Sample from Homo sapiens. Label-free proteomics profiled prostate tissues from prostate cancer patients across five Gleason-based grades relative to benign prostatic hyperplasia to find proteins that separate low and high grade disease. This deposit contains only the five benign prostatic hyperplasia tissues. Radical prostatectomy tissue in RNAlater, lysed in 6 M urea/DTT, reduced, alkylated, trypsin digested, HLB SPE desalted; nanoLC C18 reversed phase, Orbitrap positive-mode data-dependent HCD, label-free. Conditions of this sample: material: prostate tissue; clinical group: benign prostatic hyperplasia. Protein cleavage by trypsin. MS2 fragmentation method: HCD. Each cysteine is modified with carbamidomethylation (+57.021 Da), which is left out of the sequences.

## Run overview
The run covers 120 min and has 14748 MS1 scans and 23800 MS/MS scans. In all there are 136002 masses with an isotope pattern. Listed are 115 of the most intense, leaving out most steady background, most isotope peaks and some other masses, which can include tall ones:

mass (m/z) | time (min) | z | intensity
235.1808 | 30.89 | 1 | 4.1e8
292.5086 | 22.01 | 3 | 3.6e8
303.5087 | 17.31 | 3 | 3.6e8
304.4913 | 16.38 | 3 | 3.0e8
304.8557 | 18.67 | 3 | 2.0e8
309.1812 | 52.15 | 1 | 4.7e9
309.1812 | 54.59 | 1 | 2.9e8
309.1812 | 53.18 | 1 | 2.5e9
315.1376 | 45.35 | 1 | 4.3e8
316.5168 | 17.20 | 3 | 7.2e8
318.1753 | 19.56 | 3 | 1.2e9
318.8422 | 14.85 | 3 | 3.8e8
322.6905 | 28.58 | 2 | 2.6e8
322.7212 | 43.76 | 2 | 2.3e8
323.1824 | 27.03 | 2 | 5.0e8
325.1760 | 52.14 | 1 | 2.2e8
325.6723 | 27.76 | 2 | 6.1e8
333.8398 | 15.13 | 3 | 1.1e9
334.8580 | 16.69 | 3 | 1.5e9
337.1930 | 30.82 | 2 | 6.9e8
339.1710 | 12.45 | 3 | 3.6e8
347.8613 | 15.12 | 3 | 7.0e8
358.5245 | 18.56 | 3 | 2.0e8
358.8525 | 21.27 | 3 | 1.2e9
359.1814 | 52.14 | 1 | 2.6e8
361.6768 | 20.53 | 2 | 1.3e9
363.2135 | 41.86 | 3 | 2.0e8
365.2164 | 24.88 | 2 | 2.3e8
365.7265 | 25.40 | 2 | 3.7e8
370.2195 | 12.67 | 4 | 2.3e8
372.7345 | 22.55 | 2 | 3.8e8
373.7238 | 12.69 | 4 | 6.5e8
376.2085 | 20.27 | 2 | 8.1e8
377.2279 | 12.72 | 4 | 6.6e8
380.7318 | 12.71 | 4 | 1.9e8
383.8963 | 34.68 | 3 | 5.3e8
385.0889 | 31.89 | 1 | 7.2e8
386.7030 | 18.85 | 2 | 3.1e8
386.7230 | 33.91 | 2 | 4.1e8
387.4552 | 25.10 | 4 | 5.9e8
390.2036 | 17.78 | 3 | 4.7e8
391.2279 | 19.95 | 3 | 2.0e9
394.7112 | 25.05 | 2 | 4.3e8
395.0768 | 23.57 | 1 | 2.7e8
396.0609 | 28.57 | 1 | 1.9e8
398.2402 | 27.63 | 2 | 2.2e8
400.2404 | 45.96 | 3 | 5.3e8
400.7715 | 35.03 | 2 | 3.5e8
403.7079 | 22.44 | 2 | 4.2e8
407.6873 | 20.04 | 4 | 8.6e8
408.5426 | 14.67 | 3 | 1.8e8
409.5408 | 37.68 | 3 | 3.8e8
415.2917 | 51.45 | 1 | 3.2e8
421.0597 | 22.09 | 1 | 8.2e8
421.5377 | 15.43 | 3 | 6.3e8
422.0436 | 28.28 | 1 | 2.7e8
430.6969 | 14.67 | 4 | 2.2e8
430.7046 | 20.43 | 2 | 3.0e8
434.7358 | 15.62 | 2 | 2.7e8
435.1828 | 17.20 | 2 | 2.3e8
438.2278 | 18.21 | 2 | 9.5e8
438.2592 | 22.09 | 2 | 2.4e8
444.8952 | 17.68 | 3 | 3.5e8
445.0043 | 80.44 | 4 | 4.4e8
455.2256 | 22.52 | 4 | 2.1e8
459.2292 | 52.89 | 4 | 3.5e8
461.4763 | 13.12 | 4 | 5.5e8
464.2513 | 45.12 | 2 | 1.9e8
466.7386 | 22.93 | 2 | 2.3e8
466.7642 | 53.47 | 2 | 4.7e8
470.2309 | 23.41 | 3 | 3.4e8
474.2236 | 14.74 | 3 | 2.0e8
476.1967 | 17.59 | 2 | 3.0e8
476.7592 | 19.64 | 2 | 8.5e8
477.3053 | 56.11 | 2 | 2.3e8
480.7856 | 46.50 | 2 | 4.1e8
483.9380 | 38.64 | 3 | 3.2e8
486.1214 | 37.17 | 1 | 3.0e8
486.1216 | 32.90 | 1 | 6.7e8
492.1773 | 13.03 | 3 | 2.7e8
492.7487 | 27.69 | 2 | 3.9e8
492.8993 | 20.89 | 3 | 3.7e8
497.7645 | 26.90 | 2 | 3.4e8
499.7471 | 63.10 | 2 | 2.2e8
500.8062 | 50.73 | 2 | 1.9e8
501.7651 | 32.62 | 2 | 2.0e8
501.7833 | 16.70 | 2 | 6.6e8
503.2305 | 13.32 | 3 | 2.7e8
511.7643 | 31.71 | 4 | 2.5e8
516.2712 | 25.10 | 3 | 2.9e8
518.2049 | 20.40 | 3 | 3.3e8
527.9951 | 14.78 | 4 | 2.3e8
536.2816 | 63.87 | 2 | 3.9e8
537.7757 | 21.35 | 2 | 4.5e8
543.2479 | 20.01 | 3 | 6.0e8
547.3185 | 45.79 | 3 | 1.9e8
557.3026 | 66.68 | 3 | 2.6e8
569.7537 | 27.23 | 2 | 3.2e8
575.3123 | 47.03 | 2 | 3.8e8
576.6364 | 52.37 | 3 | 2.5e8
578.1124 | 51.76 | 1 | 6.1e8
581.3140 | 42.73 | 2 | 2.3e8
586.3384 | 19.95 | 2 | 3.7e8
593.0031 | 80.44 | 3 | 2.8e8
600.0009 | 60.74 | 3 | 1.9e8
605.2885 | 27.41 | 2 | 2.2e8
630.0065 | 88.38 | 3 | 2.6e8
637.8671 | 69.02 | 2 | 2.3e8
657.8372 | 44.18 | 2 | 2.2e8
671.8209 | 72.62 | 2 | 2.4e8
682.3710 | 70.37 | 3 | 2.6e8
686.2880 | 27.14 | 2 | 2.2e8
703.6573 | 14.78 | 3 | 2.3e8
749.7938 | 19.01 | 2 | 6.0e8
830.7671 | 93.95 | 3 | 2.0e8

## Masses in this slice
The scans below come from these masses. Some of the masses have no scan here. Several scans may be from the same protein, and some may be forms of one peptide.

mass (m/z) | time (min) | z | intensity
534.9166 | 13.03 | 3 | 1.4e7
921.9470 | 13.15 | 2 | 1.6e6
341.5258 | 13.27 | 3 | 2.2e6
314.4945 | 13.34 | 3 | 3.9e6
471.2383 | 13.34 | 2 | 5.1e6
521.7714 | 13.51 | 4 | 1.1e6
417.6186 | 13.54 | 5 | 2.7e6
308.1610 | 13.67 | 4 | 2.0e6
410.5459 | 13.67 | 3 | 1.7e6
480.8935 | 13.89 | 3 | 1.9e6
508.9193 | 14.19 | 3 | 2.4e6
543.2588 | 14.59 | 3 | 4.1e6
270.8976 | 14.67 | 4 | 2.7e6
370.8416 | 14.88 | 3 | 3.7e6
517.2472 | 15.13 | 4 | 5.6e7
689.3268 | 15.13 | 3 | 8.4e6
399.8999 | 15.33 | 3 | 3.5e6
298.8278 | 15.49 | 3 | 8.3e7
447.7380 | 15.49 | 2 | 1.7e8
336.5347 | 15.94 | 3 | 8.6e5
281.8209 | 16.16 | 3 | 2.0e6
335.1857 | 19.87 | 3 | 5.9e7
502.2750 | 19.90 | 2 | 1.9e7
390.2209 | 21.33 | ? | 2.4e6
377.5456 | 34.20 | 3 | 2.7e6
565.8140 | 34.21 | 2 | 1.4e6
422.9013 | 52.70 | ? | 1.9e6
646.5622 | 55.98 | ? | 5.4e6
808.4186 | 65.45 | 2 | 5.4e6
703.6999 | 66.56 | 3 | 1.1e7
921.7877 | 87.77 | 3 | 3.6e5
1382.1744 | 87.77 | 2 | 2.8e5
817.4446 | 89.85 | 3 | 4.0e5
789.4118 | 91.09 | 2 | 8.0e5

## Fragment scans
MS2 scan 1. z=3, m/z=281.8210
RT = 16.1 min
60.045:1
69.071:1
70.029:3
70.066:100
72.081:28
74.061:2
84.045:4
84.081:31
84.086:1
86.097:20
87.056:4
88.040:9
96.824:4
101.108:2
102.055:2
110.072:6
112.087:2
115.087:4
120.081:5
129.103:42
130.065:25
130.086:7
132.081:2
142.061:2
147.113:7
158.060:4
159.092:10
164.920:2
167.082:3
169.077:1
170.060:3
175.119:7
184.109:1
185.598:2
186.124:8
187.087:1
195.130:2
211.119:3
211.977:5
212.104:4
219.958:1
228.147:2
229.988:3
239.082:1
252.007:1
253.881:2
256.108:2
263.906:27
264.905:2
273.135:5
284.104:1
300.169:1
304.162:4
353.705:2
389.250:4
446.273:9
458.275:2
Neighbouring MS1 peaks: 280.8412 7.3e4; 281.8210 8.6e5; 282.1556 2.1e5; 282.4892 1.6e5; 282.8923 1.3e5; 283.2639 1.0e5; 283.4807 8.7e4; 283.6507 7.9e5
Ranking:
1) PNWGGGKK | high
Protein: Cysteine and glycine-rich protein 1 (CSRP1, P21291)
What each peak is: y1 +K at 147.113, y1^2 at 74.061, y4 +GGK at 389.250, y4^2 at 195.130, y5 +G at 446.273, b2 +PN at 212.104, y1-H2O at 129.103, y1-NH3 at 130.086, a2 at 184.109, internal-GGGK at 300.169, immonium P at 70.066, immonium K-NH3 at 84.081, immonium N at 87.056, immonium K at 101.108, immonium W at 159.092

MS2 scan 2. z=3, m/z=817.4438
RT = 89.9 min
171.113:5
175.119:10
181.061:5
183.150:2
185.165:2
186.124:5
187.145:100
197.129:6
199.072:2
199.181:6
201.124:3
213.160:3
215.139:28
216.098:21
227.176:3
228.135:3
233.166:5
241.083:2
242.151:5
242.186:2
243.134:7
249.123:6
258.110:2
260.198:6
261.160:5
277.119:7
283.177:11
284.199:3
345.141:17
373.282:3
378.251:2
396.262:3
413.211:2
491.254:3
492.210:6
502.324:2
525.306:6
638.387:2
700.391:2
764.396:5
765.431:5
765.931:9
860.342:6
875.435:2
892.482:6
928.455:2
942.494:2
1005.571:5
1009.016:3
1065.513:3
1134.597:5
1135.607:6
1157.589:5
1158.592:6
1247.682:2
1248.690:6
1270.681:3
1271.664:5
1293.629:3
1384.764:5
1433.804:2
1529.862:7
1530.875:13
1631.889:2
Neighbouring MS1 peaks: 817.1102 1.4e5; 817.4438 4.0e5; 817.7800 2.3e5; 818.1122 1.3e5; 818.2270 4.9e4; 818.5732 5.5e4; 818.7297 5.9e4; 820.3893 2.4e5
Ranking:
1) TISQEFLTPGKLEINFEELLK as its M+1 isotope | low
2) TISQ(deam)EFLTPGKLEINFEELLK | very low
Protein: Nexilin (NEXN, Q0ZGT2)
What each peak is under the best match: y2 +LK at 260.198, y3 +L at 373.282, y3^2 at 187.145, y4 +E at 502.324, y7 +NFE at 892.482, y8 +I at 1005.571, y9 +E at 1134.597, y10 +L at 1247.682, y13 +PGK at 1529.862, y13^2 at 765.431, b2 +TI at 215.139, y2-H2O at 242.186, b2-H2O at 197.129, internal-GK at 186.124, internal-LL-CO at 199.181, internal-IS at 201.124, internal-SQ at 216.098, internal-LL at 227.176, internal-IN at 228.135, internal-FL-CO at 233.166, internal-LE at 243.134, internal-EF-CO at 249.123, internal-QE at 258.110, internal-FL at 261.160, internal-EF at 277.119, internal-PGK at 283.177, internal-SQE at 345.141, internal-PGKL at 396.262, internal-EFLT at 491.254, internal-SQEF at 492.210, internal-PGKLE at 525.306, internal-PGKLEI at 638.387, y13^2 iso1 at 765.931, y9 iso1 at 1135.607, y10 iso1 at 1248.690, y13 iso1 at 1530.875

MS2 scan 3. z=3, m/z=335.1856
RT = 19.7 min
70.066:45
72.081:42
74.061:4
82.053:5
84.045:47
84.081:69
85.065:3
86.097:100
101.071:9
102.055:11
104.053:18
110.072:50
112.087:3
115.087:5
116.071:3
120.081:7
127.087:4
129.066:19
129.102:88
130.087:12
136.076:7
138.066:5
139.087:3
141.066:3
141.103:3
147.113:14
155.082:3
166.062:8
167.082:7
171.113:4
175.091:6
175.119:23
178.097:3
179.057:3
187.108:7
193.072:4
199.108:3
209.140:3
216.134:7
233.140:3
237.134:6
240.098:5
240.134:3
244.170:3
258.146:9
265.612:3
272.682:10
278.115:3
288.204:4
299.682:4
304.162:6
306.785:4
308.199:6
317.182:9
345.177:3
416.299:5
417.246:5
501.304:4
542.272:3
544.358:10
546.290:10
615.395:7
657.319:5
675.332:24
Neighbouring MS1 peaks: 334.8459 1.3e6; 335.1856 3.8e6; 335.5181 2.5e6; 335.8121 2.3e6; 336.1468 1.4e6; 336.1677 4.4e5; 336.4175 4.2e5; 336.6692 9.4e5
Ranking:
1) LSKEEIER | high
2) EQMAGALRK | very low
Another sequence also explains some of the peaks.
Protein: Heat shock 70 kDa protein 1A (HSPA1A, P0DMV8) (or a close relative)
What each peak is under the best match: y1 +R at 175.119, y2 +E at 304.162, y3 +I at 417.246, y4 +E at 546.290, y5 +E at 675.332, y5-H2O at 657.319, internal-SKE at 345.177, immonium E-H2O at 84.045, immonium K-NH3 at 84.081, immonium L/I at 86.097, immonium E at 102.055, immonium R-NH3 at 112.087

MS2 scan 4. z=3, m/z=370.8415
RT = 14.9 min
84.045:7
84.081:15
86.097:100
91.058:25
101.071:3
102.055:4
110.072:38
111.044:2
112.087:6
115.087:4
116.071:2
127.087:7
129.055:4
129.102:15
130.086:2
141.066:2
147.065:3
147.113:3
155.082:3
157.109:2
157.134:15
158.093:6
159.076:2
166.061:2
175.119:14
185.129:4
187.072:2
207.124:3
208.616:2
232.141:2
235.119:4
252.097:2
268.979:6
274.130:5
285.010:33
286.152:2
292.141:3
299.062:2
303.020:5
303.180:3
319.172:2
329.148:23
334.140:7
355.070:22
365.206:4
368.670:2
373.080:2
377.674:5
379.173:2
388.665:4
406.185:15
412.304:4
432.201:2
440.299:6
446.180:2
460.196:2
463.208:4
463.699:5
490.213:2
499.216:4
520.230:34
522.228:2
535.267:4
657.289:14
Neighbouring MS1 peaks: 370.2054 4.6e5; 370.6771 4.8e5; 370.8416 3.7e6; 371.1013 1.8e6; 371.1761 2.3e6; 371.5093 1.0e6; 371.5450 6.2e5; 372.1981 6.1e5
Ranking:
1) LADGPHGCAGR | very high
Protein: Soluble scavenger receptor cysteine-rich domain-containing protein SSC5D (SSC5D, A1L4H1)
What each peak is: y1 +R at 175.119, y2 +G at 232.141, y3 +A at 303.180, y4 +C at 463.208, y5 +G at 520.230, y6 +H at 657.289, y6^2 at 329.148, y7^2 +P at 377.674, y8^2 +G at 406.185, y9^2 +D at 463.699, y10^2 +A at 499.216, b2 +LA at 185.129, y1-H2O at 157.109, y1-NH3 at 158.093, y3-NH3 at 286.152, y4-NH3 at 446.180, y10-H2O^2 at 490.213, a2 at 157.134, internal-GP-CO at 127.087, internal-GP at 155.082, internal-AD-CO at 159.076, internal-AD at 187.072, internal-PH-CO at 207.124, internal-PH at 235.119, internal-GPH at 292.141, immonium L/I at 86.097, immonium H at 110.072, immonium R-NH3 at 112.087

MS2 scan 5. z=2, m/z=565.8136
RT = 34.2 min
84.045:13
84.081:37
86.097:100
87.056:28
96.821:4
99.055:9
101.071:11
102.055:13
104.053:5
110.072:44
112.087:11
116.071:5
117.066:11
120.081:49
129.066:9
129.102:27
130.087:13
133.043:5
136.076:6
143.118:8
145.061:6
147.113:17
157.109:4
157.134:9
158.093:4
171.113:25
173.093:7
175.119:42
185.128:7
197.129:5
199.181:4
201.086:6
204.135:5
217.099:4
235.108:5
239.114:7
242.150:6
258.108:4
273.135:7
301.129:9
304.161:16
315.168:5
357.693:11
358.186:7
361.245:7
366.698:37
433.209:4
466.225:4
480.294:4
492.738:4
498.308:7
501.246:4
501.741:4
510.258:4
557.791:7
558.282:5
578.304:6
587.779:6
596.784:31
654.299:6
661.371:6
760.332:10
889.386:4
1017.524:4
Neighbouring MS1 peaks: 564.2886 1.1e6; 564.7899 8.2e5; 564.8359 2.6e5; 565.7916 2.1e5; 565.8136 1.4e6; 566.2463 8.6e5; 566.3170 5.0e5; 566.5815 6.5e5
Ranking:
1) LGAEVYHTLK | very high
Protein: Gamma-enolase (ENO2, P09104)
What each peak is: y1 +K at 147.113, y3 +TL at 361.245, y4 +H at 498.308, y5 +Y at 661.371, b2 +LG at 171.113, b3 +A at 242.150, y1-H2O at 129.102, y1-NH3 at 130.087, y4-H2O at 480.294, a2 at 143.118, internal-GAE at 258.108, internal-VYHT at 501.246, immonium E-H2O at 84.045, immonium K-NH3 at 84.081, immonium L/I at 86.097, immonium E at 102.055, immonium H at 110.072, immonium Y at 136.076

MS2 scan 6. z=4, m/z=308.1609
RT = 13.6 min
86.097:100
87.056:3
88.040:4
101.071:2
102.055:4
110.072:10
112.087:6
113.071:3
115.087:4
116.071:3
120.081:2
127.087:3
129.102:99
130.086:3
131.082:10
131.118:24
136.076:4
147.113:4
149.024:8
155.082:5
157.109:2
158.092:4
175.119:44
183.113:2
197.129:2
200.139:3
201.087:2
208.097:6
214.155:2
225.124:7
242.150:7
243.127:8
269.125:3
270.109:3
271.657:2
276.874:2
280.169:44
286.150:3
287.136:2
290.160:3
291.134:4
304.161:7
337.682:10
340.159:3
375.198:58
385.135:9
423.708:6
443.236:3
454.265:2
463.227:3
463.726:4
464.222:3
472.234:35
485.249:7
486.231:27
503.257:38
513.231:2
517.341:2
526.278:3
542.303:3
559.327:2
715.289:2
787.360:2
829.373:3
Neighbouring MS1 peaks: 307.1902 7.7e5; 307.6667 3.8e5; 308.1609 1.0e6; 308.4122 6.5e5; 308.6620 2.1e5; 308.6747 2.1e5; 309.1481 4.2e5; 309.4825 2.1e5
Ranking:
1) SAKPGDDVRER | very high
Protein: Succinyl-CoA:3-ketoacid coenzyme A transferase 1, mitochondrial (OXCT1, P55809)
What each peak is: y1 +R at 175.119, y2 +E at 304.161, y4 +VR at 559.327, y4^2 at 280.169, y5^2 +D at 337.682, y7^2 +GD at 423.708, y8^2 +P at 472.234, y1-H2O at 157.109, y1-NH3 at 158.092, y2-H2O at 286.150, y2-NH3 at 287.136, y3-NH3 at 443.236, y4-NH3 at 542.303, y4-NH3^2 at 271.657, y7-NH3 at 829.373, y8-H2O^2 at 463.227, a2 at 131.082, internal-PGD at 270.109, internal-PGDD at 385.135, internal-DDVR at 486.231, immonium D at 88.040, immonium E at 102.055, immonium R-NH3 at 112.087

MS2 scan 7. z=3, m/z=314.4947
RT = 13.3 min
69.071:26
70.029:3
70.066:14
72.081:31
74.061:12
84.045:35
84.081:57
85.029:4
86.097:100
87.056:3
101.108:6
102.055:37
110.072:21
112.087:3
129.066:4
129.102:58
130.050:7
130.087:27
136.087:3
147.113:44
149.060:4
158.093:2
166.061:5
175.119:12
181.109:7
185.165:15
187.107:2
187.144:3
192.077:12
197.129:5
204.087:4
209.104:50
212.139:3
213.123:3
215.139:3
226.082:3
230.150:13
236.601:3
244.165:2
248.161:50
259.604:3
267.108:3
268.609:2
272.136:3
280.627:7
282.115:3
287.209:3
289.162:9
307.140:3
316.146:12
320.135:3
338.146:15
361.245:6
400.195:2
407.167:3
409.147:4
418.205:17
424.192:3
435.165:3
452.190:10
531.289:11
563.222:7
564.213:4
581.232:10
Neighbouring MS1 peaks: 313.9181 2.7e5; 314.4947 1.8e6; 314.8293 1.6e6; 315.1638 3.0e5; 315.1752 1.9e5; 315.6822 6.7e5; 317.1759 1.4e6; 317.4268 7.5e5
Ranking:
1) AHENEITK | very high
Protein: Decorin (DCN, P07585)
What each peak is: y1 +K at 147.113, y1^2 at 74.061, y2 +T at 248.161, y3 +I at 361.245, b2 +AH at 209.104, b3 +E at 338.146, b4 +N at 452.190, b5 +E at 581.232, y1-H2O at 129.102, y1-NH3 at 130.087, y2-H2O at 230.150, b3-H2O at 320.135, b4-NH3 at 435.165, b5-H2O at 563.222, b5-H2O^2 at 282.115, a2 at 181.109, a4 at 424.192, internal-IT-CO at 187.144, internal-IT-H2O at 197.129, internal-IT at 215.139, internal-HE at 267.108, immonium E-H2O at 84.045, immonium K-NH3 at 84.081, immonium L/I at 86.097, immonium N at 87.056, immonium K at 101.108, immonium E at 102.055, immonium H at 110.072

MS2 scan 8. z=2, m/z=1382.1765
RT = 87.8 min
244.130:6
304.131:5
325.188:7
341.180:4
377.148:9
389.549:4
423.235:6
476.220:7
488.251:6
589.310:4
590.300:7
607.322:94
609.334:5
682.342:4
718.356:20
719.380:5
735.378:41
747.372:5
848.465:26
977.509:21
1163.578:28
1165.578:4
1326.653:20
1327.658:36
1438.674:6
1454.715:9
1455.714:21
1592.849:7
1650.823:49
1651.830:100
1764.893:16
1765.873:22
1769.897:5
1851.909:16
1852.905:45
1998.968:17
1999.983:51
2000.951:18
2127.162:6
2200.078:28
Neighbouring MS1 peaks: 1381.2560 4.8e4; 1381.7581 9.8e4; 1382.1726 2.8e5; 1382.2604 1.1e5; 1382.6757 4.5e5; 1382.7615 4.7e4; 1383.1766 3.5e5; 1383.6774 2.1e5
Ranking:
1) ASYSGVSLFSNPVQYWEIQPSTFR | very high
Protein: Decorin (DCN, P07585)
What each peak is: y3 +TFR at 423.235, y5 +PS at 607.322, y6 +Q at 735.378, y7 +I at 848.465, y8 +E at 977.509, y9 +W at 1163.578, y10 +Y at 1326.653, y11 +Q at 1454.715, y13 +PV at 1650.823, y14 +N at 1764.893, y15 +S at 1851.909, y16 +F at 1998.968, y5-H2O at 589.310, y5-NH3 at 590.300, y6-NH3 at 718.356, b3-H2O at 304.131, b8-H2O at 747.372, internal-SGV at 244.130, internal-PVQ at 325.188, internal-PVQY at 488.251

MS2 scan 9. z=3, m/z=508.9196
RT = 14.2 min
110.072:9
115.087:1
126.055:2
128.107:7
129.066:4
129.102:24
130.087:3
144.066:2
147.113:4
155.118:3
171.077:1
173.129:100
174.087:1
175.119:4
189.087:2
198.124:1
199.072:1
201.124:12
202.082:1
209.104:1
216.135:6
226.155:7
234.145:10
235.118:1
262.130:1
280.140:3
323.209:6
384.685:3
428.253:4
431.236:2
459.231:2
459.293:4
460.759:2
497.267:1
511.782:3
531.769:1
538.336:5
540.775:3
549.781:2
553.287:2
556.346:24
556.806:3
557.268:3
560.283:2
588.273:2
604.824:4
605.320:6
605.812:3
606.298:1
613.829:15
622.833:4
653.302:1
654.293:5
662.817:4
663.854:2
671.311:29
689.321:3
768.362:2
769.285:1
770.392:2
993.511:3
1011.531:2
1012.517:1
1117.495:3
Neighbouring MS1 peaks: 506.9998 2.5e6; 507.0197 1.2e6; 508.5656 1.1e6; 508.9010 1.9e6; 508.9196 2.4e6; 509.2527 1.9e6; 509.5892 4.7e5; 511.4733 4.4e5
Ranking:
1) TVNSTRET(ph)PPKSK | moderate
2) TVNST(ph)RETPPKSK | very low
3) TVNS(ph)TRETPPKSK | very low
Too few site-determining ions to place the modification firmly.
Protein: Heterochromatin protein 1-binding protein 3 (HP1BP3, Q5SSJ5)
What each peak is under the best match: y1 +K at 147.113, y2 +S at 234.145, y4 +PK at 459.293, y5 +P at 556.346, y11^2 at 662.817, b2 +TV at 201.124, y1-H2O at 129.102, y1-NH3 at 130.087, y2-H2O at 216.135, y5-H2O at 538.336, y10-H3PO4^2 at 556.806, y11-H3PO4^2 at 613.829, a2 at 173.129, internal-ST-H2O at 171.077, internal-NS-CO at 174.087, internal-ST at 189.087, internal-NS at 202.082, internal-PK at 226.155, internal-PPK at 323.209, internal-NSTR at 459.231

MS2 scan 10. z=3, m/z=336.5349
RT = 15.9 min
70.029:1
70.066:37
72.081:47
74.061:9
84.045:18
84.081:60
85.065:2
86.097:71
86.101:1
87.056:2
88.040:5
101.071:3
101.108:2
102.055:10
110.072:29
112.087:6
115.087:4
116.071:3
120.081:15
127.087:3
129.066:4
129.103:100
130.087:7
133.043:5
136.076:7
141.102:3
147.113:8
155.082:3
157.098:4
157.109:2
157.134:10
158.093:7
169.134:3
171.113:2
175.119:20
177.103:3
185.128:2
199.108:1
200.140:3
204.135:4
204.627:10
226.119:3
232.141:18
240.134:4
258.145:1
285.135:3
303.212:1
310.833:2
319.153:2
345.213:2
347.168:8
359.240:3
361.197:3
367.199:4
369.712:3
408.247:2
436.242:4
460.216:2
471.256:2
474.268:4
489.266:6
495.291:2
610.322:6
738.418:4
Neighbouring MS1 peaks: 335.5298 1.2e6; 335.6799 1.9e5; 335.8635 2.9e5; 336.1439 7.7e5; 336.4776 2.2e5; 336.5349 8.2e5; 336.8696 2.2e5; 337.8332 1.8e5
Ranking:
1) GVIKDKYGK | very high
Protein: Gamma-enolase (ENO2, P09104)
What each peak is: y1 +K at 147.113, y1^2 at 74.061, y2 +G at 204.135, y3 +Y at 367.199, y4 +K at 495.291, y5 +D at 610.322, y6 +K at 738.418, y6^2 at 369.712, b2 +GV at 157.098, y1-NH3 at 130.087, y6-NH3^2 at 361.197, a2 at 129.103, immonium V at 72.081, immonium K-NH3 at 84.081, immonium L/I at 86.097, immonium D at 88.040, immonium K at 101.108, immonium Y at 136.076

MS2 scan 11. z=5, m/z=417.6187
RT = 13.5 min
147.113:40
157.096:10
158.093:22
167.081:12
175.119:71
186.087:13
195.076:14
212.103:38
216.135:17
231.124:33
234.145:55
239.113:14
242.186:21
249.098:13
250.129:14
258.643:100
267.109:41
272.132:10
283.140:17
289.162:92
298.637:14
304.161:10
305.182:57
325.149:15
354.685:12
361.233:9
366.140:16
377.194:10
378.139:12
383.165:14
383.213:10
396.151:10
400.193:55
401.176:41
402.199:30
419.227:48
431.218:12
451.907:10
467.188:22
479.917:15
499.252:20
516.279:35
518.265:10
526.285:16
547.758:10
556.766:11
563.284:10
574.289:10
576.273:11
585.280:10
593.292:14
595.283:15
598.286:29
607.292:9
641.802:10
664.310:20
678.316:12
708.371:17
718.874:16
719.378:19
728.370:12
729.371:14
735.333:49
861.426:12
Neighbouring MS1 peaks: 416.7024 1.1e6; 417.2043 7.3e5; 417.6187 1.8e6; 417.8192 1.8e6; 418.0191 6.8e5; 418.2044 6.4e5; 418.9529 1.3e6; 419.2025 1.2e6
Ranking:
1) IKHEEAPGHRPTTNPNASK | high
Protein: Cysteine and glycine-rich protein 1 (CSRP1, P21291)
What each peak is: y1 +K at 147.113, y2 +S at 234.145, y3 +A at 305.182, y4 +N at 419.227, y5 +P at 516.279, y5^2 at 258.643, b2 +IK at 242.186, b6 at 708.371, b6^2 at 354.685, b12^3 at 451.907, y2-H2O at 216.135, y4-NH3 at 402.199, y5-NH3 at 499.252, y5-NH3^2 at 250.129, b3-H2O at 361.233, b13-H2O^2 at 718.874, internal-PNA at 283.140, internal-HEE-H2O at 378.139, internal-HEE at 396.151, internal-HEEA at 467.188, b13-H2O^2 iso1 at 719.378

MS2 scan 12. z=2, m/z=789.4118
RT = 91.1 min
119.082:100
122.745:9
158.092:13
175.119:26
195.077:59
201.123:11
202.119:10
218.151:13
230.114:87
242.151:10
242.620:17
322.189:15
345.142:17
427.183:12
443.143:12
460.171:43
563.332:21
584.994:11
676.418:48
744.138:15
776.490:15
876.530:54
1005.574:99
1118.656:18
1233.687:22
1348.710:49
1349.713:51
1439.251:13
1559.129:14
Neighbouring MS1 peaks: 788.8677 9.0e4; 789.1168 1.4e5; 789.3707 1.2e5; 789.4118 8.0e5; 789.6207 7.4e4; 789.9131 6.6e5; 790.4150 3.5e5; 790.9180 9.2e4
Ranking:
1) TQDDIETVLQLFR | very high
Protein: KN motif and ankyrin repeat domain-containing protein 2 (KANK2, Q63ZY3)
What each peak is: y1 +R at 175.119, y2 +F at 322.189, y4 +QL at 563.332, y5 +L at 676.418, y7 +TV at 876.530, y8 +E at 1005.574, y9 +I at 1118.656, y10 +D at 1233.687, y11 +D at 1348.710, b2 +TQ at 230.114, b3 +D at 345.142, b4 +D at 460.171, y1-NH3 at 158.092, b4-NH3 at 443.143, a2 at 202.119, internal-TV at 201.123, internal-LQ at 242.151, y11 iso1 at 1349.713

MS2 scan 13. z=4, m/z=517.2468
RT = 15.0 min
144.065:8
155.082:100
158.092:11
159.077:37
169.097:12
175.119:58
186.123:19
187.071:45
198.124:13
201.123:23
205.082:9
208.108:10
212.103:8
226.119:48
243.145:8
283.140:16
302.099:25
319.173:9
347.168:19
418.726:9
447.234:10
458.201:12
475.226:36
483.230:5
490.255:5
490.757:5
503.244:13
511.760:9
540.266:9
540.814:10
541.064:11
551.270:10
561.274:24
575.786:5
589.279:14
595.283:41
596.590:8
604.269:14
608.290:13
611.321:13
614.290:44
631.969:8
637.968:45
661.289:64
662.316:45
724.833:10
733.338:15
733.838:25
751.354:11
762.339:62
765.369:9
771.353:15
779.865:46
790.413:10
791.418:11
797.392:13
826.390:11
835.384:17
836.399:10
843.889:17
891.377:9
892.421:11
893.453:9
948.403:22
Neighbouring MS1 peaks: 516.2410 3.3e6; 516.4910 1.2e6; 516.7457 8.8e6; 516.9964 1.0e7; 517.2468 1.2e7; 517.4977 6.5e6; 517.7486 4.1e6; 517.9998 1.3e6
Ranking:
1) GPAGPQGPRGDKGETGEQGDR | very high
Protein: Collagen alpha-1(I) chain (COL1A1, P02452)
What each peak is: y1 +R at 175.119, y3 +GD at 347.168, y4 +Q at 475.226, y5 +E at 604.269, y6 +G at 661.289, y7 +T at 762.339, y8 +E at 891.377, y9 +G at 948.403, y14^2 at 751.354, y15^2 +G at 779.865, y16^2 +Q at 843.889, y17^2 +P at 892.421, y17^3 at 595.283, y18^3 +G at 614.290, y19^3 +A at 637.968, b2 +GP at 155.082, b3 +A at 226.119, b4 +G at 283.140, y1-NH3 at 158.092, y4-NH3 at 458.201, y15-NH3^2 at 771.353, y16-NH3^2 at 835.384, b3-H2O at 208.108, a3 at 198.124, internal-TG at 159.077, internal-PA at 169.097, internal-KG at 186.123, internal-GE at 187.071

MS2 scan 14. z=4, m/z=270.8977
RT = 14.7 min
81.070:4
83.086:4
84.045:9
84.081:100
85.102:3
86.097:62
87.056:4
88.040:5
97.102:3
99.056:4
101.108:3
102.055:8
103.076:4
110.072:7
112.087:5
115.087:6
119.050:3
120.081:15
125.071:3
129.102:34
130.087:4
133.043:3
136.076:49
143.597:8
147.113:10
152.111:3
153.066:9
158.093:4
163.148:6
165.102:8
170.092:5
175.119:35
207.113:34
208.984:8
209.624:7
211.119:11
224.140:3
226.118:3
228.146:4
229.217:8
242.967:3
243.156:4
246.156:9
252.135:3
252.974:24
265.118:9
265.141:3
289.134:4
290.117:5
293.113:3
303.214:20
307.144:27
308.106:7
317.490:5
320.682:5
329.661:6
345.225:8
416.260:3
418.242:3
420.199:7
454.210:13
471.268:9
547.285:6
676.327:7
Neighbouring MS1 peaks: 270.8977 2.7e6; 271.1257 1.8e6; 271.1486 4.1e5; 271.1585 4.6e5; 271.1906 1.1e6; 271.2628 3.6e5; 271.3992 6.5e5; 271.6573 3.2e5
Ranking:
1) IKYEEDKR | very high
Protein: Nexilin (NEXN, Q0ZGT2)
What each peak is: y1 +R at 175.119, y2 +K at 303.214, y2^2 at 152.111, y3 +D at 418.242, y3^2 at 209.624, y4 +E at 547.285, y5 +E at 676.327, y6^2 +Y at 420.199, y1-NH3 at 158.093, y2-NH3^2 at 143.597, y4-H2O^2 at 265.141, y5-H2O^2 at 329.661, immonium E-H2O at 84.045, immonium K-NH3 at 84.081, immonium L/I at 86.097, immonium D at 88.040, immonium K at 101.108, immonium E at 102.055, immonium R-NH3 at 112.087, immonium Y at 136.076

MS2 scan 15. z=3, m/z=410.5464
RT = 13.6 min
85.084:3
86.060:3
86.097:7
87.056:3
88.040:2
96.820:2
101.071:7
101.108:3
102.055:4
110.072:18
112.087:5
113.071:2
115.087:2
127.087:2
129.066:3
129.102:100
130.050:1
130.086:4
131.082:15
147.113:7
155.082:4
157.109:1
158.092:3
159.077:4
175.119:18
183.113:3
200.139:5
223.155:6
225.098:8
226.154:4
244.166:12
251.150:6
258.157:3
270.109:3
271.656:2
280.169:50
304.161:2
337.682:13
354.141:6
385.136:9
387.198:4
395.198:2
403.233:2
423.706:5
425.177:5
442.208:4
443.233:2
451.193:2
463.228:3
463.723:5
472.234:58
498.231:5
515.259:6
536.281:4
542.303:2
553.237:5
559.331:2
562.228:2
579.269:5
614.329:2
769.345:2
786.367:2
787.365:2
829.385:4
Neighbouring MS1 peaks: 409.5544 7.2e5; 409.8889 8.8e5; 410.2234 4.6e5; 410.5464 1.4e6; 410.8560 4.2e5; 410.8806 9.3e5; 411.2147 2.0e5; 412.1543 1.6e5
The same neutral mass as scan 6, at another charge and at about the same time. The peaks in common include that scan's y1, y2, y4, y4^2, y5^2, y7^2 and y8^2.
Ranking:
1) SAKPGDDVRER | very high
Protein: Succinyl-CoA:3-ketoacid coenzyme A transferase 1, mitochondrial (OXCT1, P55809)
What each peak is: y1 +R at 175.119, y2 +E at 304.161, y4 +VR at 559.331, y4^2 at 280.169, y5^2 +D at 337.682, y6^2 +D at 395.198, y7^2 +G at 423.706, y8^2 +P at 472.234, y9^2 +K at 536.281, b2 +SA at 159.077, y1-H2O at 157.109, y1-NH3 at 158.092, y3-NH3 at 443.233, y4-NH3 at 542.303, y4-NH3^2 at 271.656, y7-NH3 at 829.385, y8-H2O^2 at 463.228, y8-NH3^2 at 463.723, a2 at 131.082, internal-PGD at 270.109, internal-PGDD at 385.136, immonium D at 88.040, immonium K at 101.108, immonium E at 102.055, immonium R-NH3 at 112.087

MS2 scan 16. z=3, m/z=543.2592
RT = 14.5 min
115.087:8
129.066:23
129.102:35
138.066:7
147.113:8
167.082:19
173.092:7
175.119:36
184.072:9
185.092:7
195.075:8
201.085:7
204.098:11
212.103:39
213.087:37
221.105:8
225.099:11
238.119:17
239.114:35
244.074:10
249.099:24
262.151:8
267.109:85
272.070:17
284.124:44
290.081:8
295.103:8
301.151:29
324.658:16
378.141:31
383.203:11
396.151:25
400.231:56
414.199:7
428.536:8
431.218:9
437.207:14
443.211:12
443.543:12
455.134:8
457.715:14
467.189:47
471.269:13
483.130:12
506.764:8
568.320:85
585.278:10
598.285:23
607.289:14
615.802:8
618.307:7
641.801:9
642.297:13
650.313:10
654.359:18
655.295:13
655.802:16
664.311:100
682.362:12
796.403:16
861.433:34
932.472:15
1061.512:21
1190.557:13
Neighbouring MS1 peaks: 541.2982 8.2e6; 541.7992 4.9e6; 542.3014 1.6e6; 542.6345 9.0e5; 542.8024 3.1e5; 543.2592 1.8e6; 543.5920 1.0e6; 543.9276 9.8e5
Ranking:
1) HEEAPGHRPTTNPNA | very high
Protein: Cysteine and glycine-rich protein 1 (CSRP1, P21291)
What each peak is: y2 +NA at 204.098, y3 +P at 301.151, b2 +HE at 267.109, b3 +E at 396.151, b4 +A at 467.189, b8^2 at 457.715, b11^2 +PTT at 607.289, b12^2 +N at 664.311, y3-NH3 at 284.124, b2-H2O at 249.099, b3-H2O at 378.141, b11-H2O^2 at 598.285, b12-NH3^2 at 655.802, a2 at 239.114, internal-PTTN at 414.199

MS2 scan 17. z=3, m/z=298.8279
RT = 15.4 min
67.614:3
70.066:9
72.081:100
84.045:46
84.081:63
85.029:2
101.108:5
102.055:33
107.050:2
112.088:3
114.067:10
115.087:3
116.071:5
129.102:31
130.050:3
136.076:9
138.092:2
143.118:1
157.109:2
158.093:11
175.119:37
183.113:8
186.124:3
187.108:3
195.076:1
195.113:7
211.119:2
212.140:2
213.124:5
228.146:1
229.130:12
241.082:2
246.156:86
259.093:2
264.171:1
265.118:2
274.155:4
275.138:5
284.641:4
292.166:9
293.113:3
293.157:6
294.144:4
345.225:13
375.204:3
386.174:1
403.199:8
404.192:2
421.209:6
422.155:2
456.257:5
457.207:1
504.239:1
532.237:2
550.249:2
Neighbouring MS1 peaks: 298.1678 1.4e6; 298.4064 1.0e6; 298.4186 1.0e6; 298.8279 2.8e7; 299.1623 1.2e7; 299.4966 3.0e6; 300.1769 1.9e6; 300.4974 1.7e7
Ranking:
1) KYEEVAR | very high
Protein: Tropomyosin alpha-1 chain (TPM1, P09493) (or a close relative)
What each peak is: y1 +R at 175.119, y2 +A at 246.156, y3 +V at 345.225, b2 +KY at 292.166, b3 +E at 421.209, b4 +E at 550.249, y1-H2O at 157.109, y1-NH3 at 158.093, y2-H2O at 228.146, y2-NH3 at 229.130, y4-H2O at 456.257, b2-H2O at 274.155, b2-NH3 at 275.138, b3-H2O at 403.199, b4-H2O at 532.237, a1 at 101.108, a2 at 264.171, internal-EE-H2O at 241.082, internal-EE at 259.093, internal-YE-CO at 265.118, internal-YE at 293.113, internal-YEE at 422.155, immonium V at 72.081, immonium E-H2O at 84.045, immonium K-NH3 at 84.081, immonium E at 102.055, immonium R-NH3 at 112.088, immonium Y at 136.076

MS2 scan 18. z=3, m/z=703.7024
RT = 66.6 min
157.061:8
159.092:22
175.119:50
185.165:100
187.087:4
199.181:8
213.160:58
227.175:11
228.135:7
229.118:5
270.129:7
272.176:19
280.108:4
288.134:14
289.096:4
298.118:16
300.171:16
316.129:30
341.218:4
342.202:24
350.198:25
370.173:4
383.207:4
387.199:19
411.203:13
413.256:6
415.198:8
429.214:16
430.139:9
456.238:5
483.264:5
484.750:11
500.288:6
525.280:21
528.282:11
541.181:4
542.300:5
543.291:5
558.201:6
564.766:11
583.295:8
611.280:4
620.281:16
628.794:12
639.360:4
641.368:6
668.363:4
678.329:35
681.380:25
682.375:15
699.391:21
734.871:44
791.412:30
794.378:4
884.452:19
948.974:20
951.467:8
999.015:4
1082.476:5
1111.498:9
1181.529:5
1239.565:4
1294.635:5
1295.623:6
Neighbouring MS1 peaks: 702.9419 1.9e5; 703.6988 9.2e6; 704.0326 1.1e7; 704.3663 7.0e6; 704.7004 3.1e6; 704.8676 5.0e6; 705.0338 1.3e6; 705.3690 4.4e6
Ranking:
1) LVEWIIVQCGPDVGRPDR | very high
Protein: Transgelin (TAGLN, Q01995)
What each peak is: y1 +R at 175.119, y3 +PD at 387.199, y6 +VGR at 699.391, y6^2 at 350.198, y8^2 +PD at 456.238, y9^2 +G at 484.750, y10^2 +C at 564.766, y11^2 +Q at 628.794, y12^2 +V at 678.329, y13^2 +I at 734.871, y14^2 +I at 791.412, y15^2 +W at 884.452, y16^2 +E at 948.974, b2 +LV at 213.160, b3 +E at 342.202, b4 +W at 528.282, b5 +I at 641.368, y3-NH3 at 370.173, y5-NH3 at 583.295, y6-H2O at 681.380, y9-NH3 at 951.467, y10-NH3 at 1111.498, y11-NH3 at 1239.565, y11-NH3^2 at 620.281, a2 at 185.165, a4 at 500.288, internal-II-CO at 199.181, internal-II at 227.175, internal-VQ at 228.135, internal-VE at 229.118, internal-WI-CO at 272.176, internal-EW-CO at 288.134, internal-QC at 289.096, internal-EW-H2O at 298.118, internal-WI at 300.171, internal-EW at 316.129, internal-IVQ at 341.218, internal-EWI-H2O at 411.203, internal-WII at 413.256, internal-VEW at 415.198, internal-EWI at 429.214, internal-CGPD at 430.139, internal-PDVGR at 525.280, internal-EWII at 542.300, immonium W at 159.092

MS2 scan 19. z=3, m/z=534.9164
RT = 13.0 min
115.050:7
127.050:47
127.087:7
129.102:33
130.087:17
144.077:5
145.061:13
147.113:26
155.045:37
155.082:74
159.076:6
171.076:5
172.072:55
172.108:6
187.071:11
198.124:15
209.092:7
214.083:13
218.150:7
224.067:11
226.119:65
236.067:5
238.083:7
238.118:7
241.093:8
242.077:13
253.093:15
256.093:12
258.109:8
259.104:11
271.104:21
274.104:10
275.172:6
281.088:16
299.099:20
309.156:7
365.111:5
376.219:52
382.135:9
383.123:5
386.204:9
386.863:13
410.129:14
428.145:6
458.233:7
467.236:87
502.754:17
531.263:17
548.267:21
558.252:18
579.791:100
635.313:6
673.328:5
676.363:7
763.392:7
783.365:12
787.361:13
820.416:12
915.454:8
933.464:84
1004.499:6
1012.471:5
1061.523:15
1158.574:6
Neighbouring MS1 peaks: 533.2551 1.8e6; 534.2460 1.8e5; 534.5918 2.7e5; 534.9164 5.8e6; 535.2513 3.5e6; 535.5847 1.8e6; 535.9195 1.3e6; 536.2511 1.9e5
Ranking:
1) GNSGEPGAP(ox)GSKGDTGAK | high
Protein: Collagen alpha-1(I) chain (COL1A1, P02452)
What each peak is: y1 +K at 147.113, y2 +A at 218.150, y3 +G at 275.172, y4 +T at 376.219, y6 +GD at 548.267, y7 +K at 676.363, y8 +S at 763.392, y9 +G at 820.416, y10 +P(ox) at 933.464, y10^2 at 467.236, y11 +A at 1004.499, y11^2 at 502.754, y12 +G at 1061.523, y12^2 at 531.263, y13 +P at 1158.574, y13^2 at 579.791, b2 +GN at 172.072, b3 +S at 259.104, y1-H2O at 129.102, y1-NH3 at 130.087, y10-H2O at 915.454, y10-H2O^2 at 458.233, y14-H2O^2 at 635.313, b2-NH3 at 155.045, b3-H2O at 241.093, b3-NH3 at 242.077, b4-NH3 at 299.099, b5-NH3 at 428.145, a2 at 144.077, internal-SG-H2O at 127.050, internal-PG-CO at 127.087, internal-SG at 145.061, internal-PG at 155.082, internal-TG at 159.076, internal-P(ox)G at 171.076, internal-GE at 187.071, internal-PGA at 226.119, internal-SGE-H2O at 256.093, internal-P(ox)GS at 258.109, internal-SGE at 274.104, internal-P(ox)GSK at 386.204, internal-P(ox)GSKGD at 558.252

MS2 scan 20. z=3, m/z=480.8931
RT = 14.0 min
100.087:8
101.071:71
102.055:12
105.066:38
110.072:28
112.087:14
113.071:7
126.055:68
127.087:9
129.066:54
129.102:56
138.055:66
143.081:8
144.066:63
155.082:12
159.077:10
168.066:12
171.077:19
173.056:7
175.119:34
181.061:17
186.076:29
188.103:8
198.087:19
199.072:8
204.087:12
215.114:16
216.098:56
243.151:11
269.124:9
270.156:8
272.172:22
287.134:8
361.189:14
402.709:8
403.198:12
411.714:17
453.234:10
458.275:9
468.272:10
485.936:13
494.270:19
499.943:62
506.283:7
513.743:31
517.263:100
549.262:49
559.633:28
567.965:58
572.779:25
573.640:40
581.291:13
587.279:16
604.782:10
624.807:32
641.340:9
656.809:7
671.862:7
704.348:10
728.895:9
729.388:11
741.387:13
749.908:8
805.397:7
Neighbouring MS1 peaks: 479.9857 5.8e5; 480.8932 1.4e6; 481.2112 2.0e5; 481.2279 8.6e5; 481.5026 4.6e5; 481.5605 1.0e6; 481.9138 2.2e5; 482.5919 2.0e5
Ranking: no reliable match

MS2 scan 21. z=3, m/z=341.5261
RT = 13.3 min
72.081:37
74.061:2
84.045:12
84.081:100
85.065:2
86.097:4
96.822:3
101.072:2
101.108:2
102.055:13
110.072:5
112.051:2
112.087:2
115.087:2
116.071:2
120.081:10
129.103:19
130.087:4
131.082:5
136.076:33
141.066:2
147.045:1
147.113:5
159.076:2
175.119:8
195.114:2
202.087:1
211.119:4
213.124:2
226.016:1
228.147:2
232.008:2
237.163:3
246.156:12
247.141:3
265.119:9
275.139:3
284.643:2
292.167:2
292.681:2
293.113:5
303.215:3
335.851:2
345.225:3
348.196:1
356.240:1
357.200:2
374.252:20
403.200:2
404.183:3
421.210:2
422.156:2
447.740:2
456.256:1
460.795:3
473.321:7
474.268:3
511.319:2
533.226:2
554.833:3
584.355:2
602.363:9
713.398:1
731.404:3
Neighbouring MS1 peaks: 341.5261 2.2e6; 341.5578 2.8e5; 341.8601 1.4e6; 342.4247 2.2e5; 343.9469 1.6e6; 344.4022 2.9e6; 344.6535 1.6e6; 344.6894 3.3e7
Compared with scan 17, the neutral mass is about 128.09 Da heavier. Recurring here: that scan's b2 and b3. Shifted by that mass: that scan's y1 to 303.215 (y2 here), y2 to 374.252 (y3 here), y3 to 473.321 (y4 here).
Ranking:
1) KYEEVARK | very high
Protein: Tropomyosin alpha-1 chain (TPM1, P09493) (or a close relative)
What each peak is: y1 +K at 147.113, y1^2 at 74.061, y2 +R at 303.215, y3 +A at 374.252, y4 +V at 473.321, y4^2 at 237.163, y5 +E at 602.363, y6 +E at 731.404, y7^2 +Y at 447.740, b2 +KY at 292.167, b3 +E at 421.210, y1-H2O at 129.103, y1-NH3 at 130.087, y3-H2O at 356.240, y5-H2O at 584.355, y5-H2O^2 at 292.681, y6-H2O at 713.398, y6-H2O^2 at 357.200, b2-NH3 at 275.139, b3-H2O at 403.200, b3-NH3 at 404.183, b4-NH3 at 533.226, a1 at 101.108, parent-NH3^3 at 335.851, internal-YEE at 422.156, internal-EVAR at 456.256, immonium V at 72.081, immonium E-H2O at 84.045, immonium K-NH3 at 84.081, immonium E at 102.055, immonium R-NH3 at 112.087, immonium Y at 136.076

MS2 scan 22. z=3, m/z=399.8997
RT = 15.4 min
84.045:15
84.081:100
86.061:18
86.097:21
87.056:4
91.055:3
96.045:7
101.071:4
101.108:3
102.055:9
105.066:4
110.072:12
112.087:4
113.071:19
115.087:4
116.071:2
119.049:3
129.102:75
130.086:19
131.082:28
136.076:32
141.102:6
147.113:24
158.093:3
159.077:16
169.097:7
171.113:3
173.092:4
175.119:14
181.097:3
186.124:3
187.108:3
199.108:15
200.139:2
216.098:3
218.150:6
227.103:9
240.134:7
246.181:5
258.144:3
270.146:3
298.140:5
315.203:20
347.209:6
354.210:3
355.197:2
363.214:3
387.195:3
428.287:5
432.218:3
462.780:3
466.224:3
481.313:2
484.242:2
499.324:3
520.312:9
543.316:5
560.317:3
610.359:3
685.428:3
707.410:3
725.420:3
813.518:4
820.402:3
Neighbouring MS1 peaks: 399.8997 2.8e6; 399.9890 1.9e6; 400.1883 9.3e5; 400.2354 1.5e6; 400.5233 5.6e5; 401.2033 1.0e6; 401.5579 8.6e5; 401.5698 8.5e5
Ranking:
1) GTPEKEKLPAK | very high
Protein: Sorbin and SH3 domain-containing protein 2 (SORBS2, O94875)
What each peak is: y1 +K at 147.113, y2 +A at 218.150, y3 +P at 315.203, y4 +L at 428.287, y6 +EK at 685.428, y7 +K at 813.518, y9^2 +PE at 520.312, y9^3 at 347.209, b2 +GT at 159.077, y1-H2O at 129.102, y1-NH3 at 130.086, y2-H2O at 200.139, y8-H2O^2 at 462.780, a2 at 131.082, internal-PEK at 355.197, internal-PEKE at 484.242, internal-KEKL at 499.324, internal-PEKEKL at 725.420, immonium E-H2O at 84.045, immonium K-NH3 at 84.081, immonium L/I at 86.097, immonium K at 101.108, immonium E at 102.055

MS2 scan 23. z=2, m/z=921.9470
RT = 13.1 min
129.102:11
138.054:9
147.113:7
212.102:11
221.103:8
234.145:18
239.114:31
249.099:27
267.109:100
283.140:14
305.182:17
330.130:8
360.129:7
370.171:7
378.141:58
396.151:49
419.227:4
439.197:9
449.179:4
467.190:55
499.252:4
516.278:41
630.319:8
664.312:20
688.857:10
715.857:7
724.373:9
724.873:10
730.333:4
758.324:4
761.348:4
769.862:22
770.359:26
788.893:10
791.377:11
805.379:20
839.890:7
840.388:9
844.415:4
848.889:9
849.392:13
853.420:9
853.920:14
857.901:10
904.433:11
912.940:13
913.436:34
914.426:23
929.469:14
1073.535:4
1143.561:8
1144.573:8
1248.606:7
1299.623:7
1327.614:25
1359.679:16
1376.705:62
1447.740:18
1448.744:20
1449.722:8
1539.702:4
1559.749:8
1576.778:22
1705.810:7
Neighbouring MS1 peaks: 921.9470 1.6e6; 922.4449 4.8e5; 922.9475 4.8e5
Compared with scan 16, the neutral mass is about 215.12 Da heavier. The peaks in common include scan 16's b2, b3, b4 and b12^2. Shifted by that mass: scan 16's y2 to 419.227 (y4 here), y3 to 516.278 (y5 here).
Ranking:
1) HEEAPGHRPTTNPNASK | very high
Protein: Cysteine and glycine-rich protein 1 (CSRP1, P21291)
What each peak is: y1 +K at 147.113, y2 +S at 234.145, y3 +A at 305.182, y4 +N at 419.227, y5 +P at 516.278, y6 +N at 630.319, y9 +PTT at 929.469, y13 at 1376.705, y13^2 at 688.857, y14 +A at 1447.740, y14^2 at 724.373, y15 +E at 1576.778, y15^2 at 788.893, y16 +E at 1705.810, y16^2 at 853.420, b2 +HE at 267.109, b3 +E at 396.151, b4 +A at 467.190, b7 +PGH at 758.324, b8 +R at 914.426, b12 at 1327.614, b12^2 at 664.312, b14^2 +PN at 769.862, b15^2 +A at 805.379, b16^2 +S at 848.889, y1-H2O at 129.102, y5-NH3 at 499.252, y13-NH3 at 1359.679, y14-NH3^2 at 715.857, y15-NH3 at 1559.749, y16-H2O^2 at 844.415, b2-H2O at 249.099, b3-H2O at 378.141, b4-H2O at 449.179, b14-NH3^2 at 761.348, b16-H2O^2 at 839.890, b16-NH3^2 at 840.388, a2 at 239.114, a4 at 439.197, a12 at 1299.623, parent-H2O^2 at 912.940, parent-NH3^2 at 913.436, internal-NP at 212.102, internal-PNA at 283.140, internal-EEA at 330.130, internal-PNAS at 370.171, y14^2 iso1 at 724.873, b14^2 iso1 at 770.359, b16^2 iso1 at 849.392, y16^2 iso1 at 853.920, y14 iso1 at 1448.744

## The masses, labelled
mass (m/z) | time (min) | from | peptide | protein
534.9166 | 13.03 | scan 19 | GNSGEPGAP(ox)GSKGDTGAK | COL1A1
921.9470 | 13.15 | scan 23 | HEEAPGHRPTTNPNASK | CSRP1
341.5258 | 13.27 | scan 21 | KYEEVARK | TPM1 (or a close relative)
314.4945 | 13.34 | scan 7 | AHENEITK | DCN
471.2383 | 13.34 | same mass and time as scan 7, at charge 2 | AHENEITK | DCN
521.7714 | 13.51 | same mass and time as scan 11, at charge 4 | IKHEEAPGHRPTTNPNASK | CSRP1
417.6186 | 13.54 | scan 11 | IKHEEAPGHRPTTNPNASK | CSRP1
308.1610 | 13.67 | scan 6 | SAKPGDDVRER | OXCT1
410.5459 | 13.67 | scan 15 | SAKPGDDVRER | OXCT1
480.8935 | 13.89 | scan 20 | unassigned | -
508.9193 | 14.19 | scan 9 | TVNSTRET(ph)PPKSK (site uncertain) | HP1BP3
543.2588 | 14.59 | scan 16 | HEEAPGHRPTTNPNA | CSRP1
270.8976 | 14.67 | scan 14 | IKYEEDKR | NEXN
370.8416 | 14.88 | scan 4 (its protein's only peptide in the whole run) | LADGPHGCAGR | SSC5D (rests on one peptide)
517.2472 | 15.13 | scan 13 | GPAGPQGPRGDKGETGEQGDR | COL1A1
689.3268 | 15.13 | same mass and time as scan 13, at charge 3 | GPAGPQGPRGDKGETGEQGDR | COL1A1
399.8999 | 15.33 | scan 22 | GTPEKEKLPAK | SORBS2
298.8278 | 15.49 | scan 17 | KYEEVAR | TPM1 (or a close relative)
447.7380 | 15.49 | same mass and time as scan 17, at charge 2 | KYEEVAR | TPM1 (or a close relative)
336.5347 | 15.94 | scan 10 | GVIKDKYGK | ENO2
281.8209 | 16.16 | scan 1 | PNWGGGKK | CSRP1
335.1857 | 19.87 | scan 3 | LSKEEIER | HSPA1A (or a close relative)
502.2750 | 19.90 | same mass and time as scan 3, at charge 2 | LSKEEIER | HSPA1A (or a close relative)
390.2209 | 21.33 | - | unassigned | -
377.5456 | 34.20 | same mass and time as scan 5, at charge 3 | LGAEVYHTLK | ENO2
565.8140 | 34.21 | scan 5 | LGAEVYHTLK | ENO2
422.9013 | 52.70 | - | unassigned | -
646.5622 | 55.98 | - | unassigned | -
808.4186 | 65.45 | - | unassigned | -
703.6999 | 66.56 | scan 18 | LVEWIIVQCGPDVGRPDR | TAGLN
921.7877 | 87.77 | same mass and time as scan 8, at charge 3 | ASYSGVSLFSNPVQYWEIQPSTFR | DCN
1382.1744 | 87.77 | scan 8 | ASYSGVSLFSNPVQYWEIQPSTFR | DCN
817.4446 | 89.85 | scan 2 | TISQEFLTPGKLEINFEELLK as its M+1 isotope (modification uncertain) | NEXN
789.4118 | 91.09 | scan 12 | TQDDIETVLQLFR | KANK2

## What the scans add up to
- Scans 1, 11, 16 and 23: 4 peptides of Cysteine and glycine-rich protein 1 (CSRP1, P21291). These scans cover residues 2-9 and 90-108 of its 193 residues.
- Scans 2 and 14: 2 peptides of Nexilin (NEXN, Q0ZGT2). These scans cover residues 202-209 and 363-383 of its 675 residues.
- Scans 5 and 10: 2 peptides of Gamma-enolase (ENO2, P09104). These scans cover residues 184-202 of its 434 residues.
- Scans 7 and 8: 2 peptides of Decorin (DCN, P07585). These scans cover residues 157-164 and 322-345 of its 359 residues.
- Scans 13 and 19: 2 peptides of Collagen alpha-1(I) chain (COL1A1, P02452). These scans cover residues 431-448 and 1085-1105 of its 1464 residues.
- Scans 17 and 21: 2 peptides of Tropomyosin alpha-1 chain (TPM1, P09493). These scans cover residues 161-168 of its 284 residues. Each could also come from a close relative.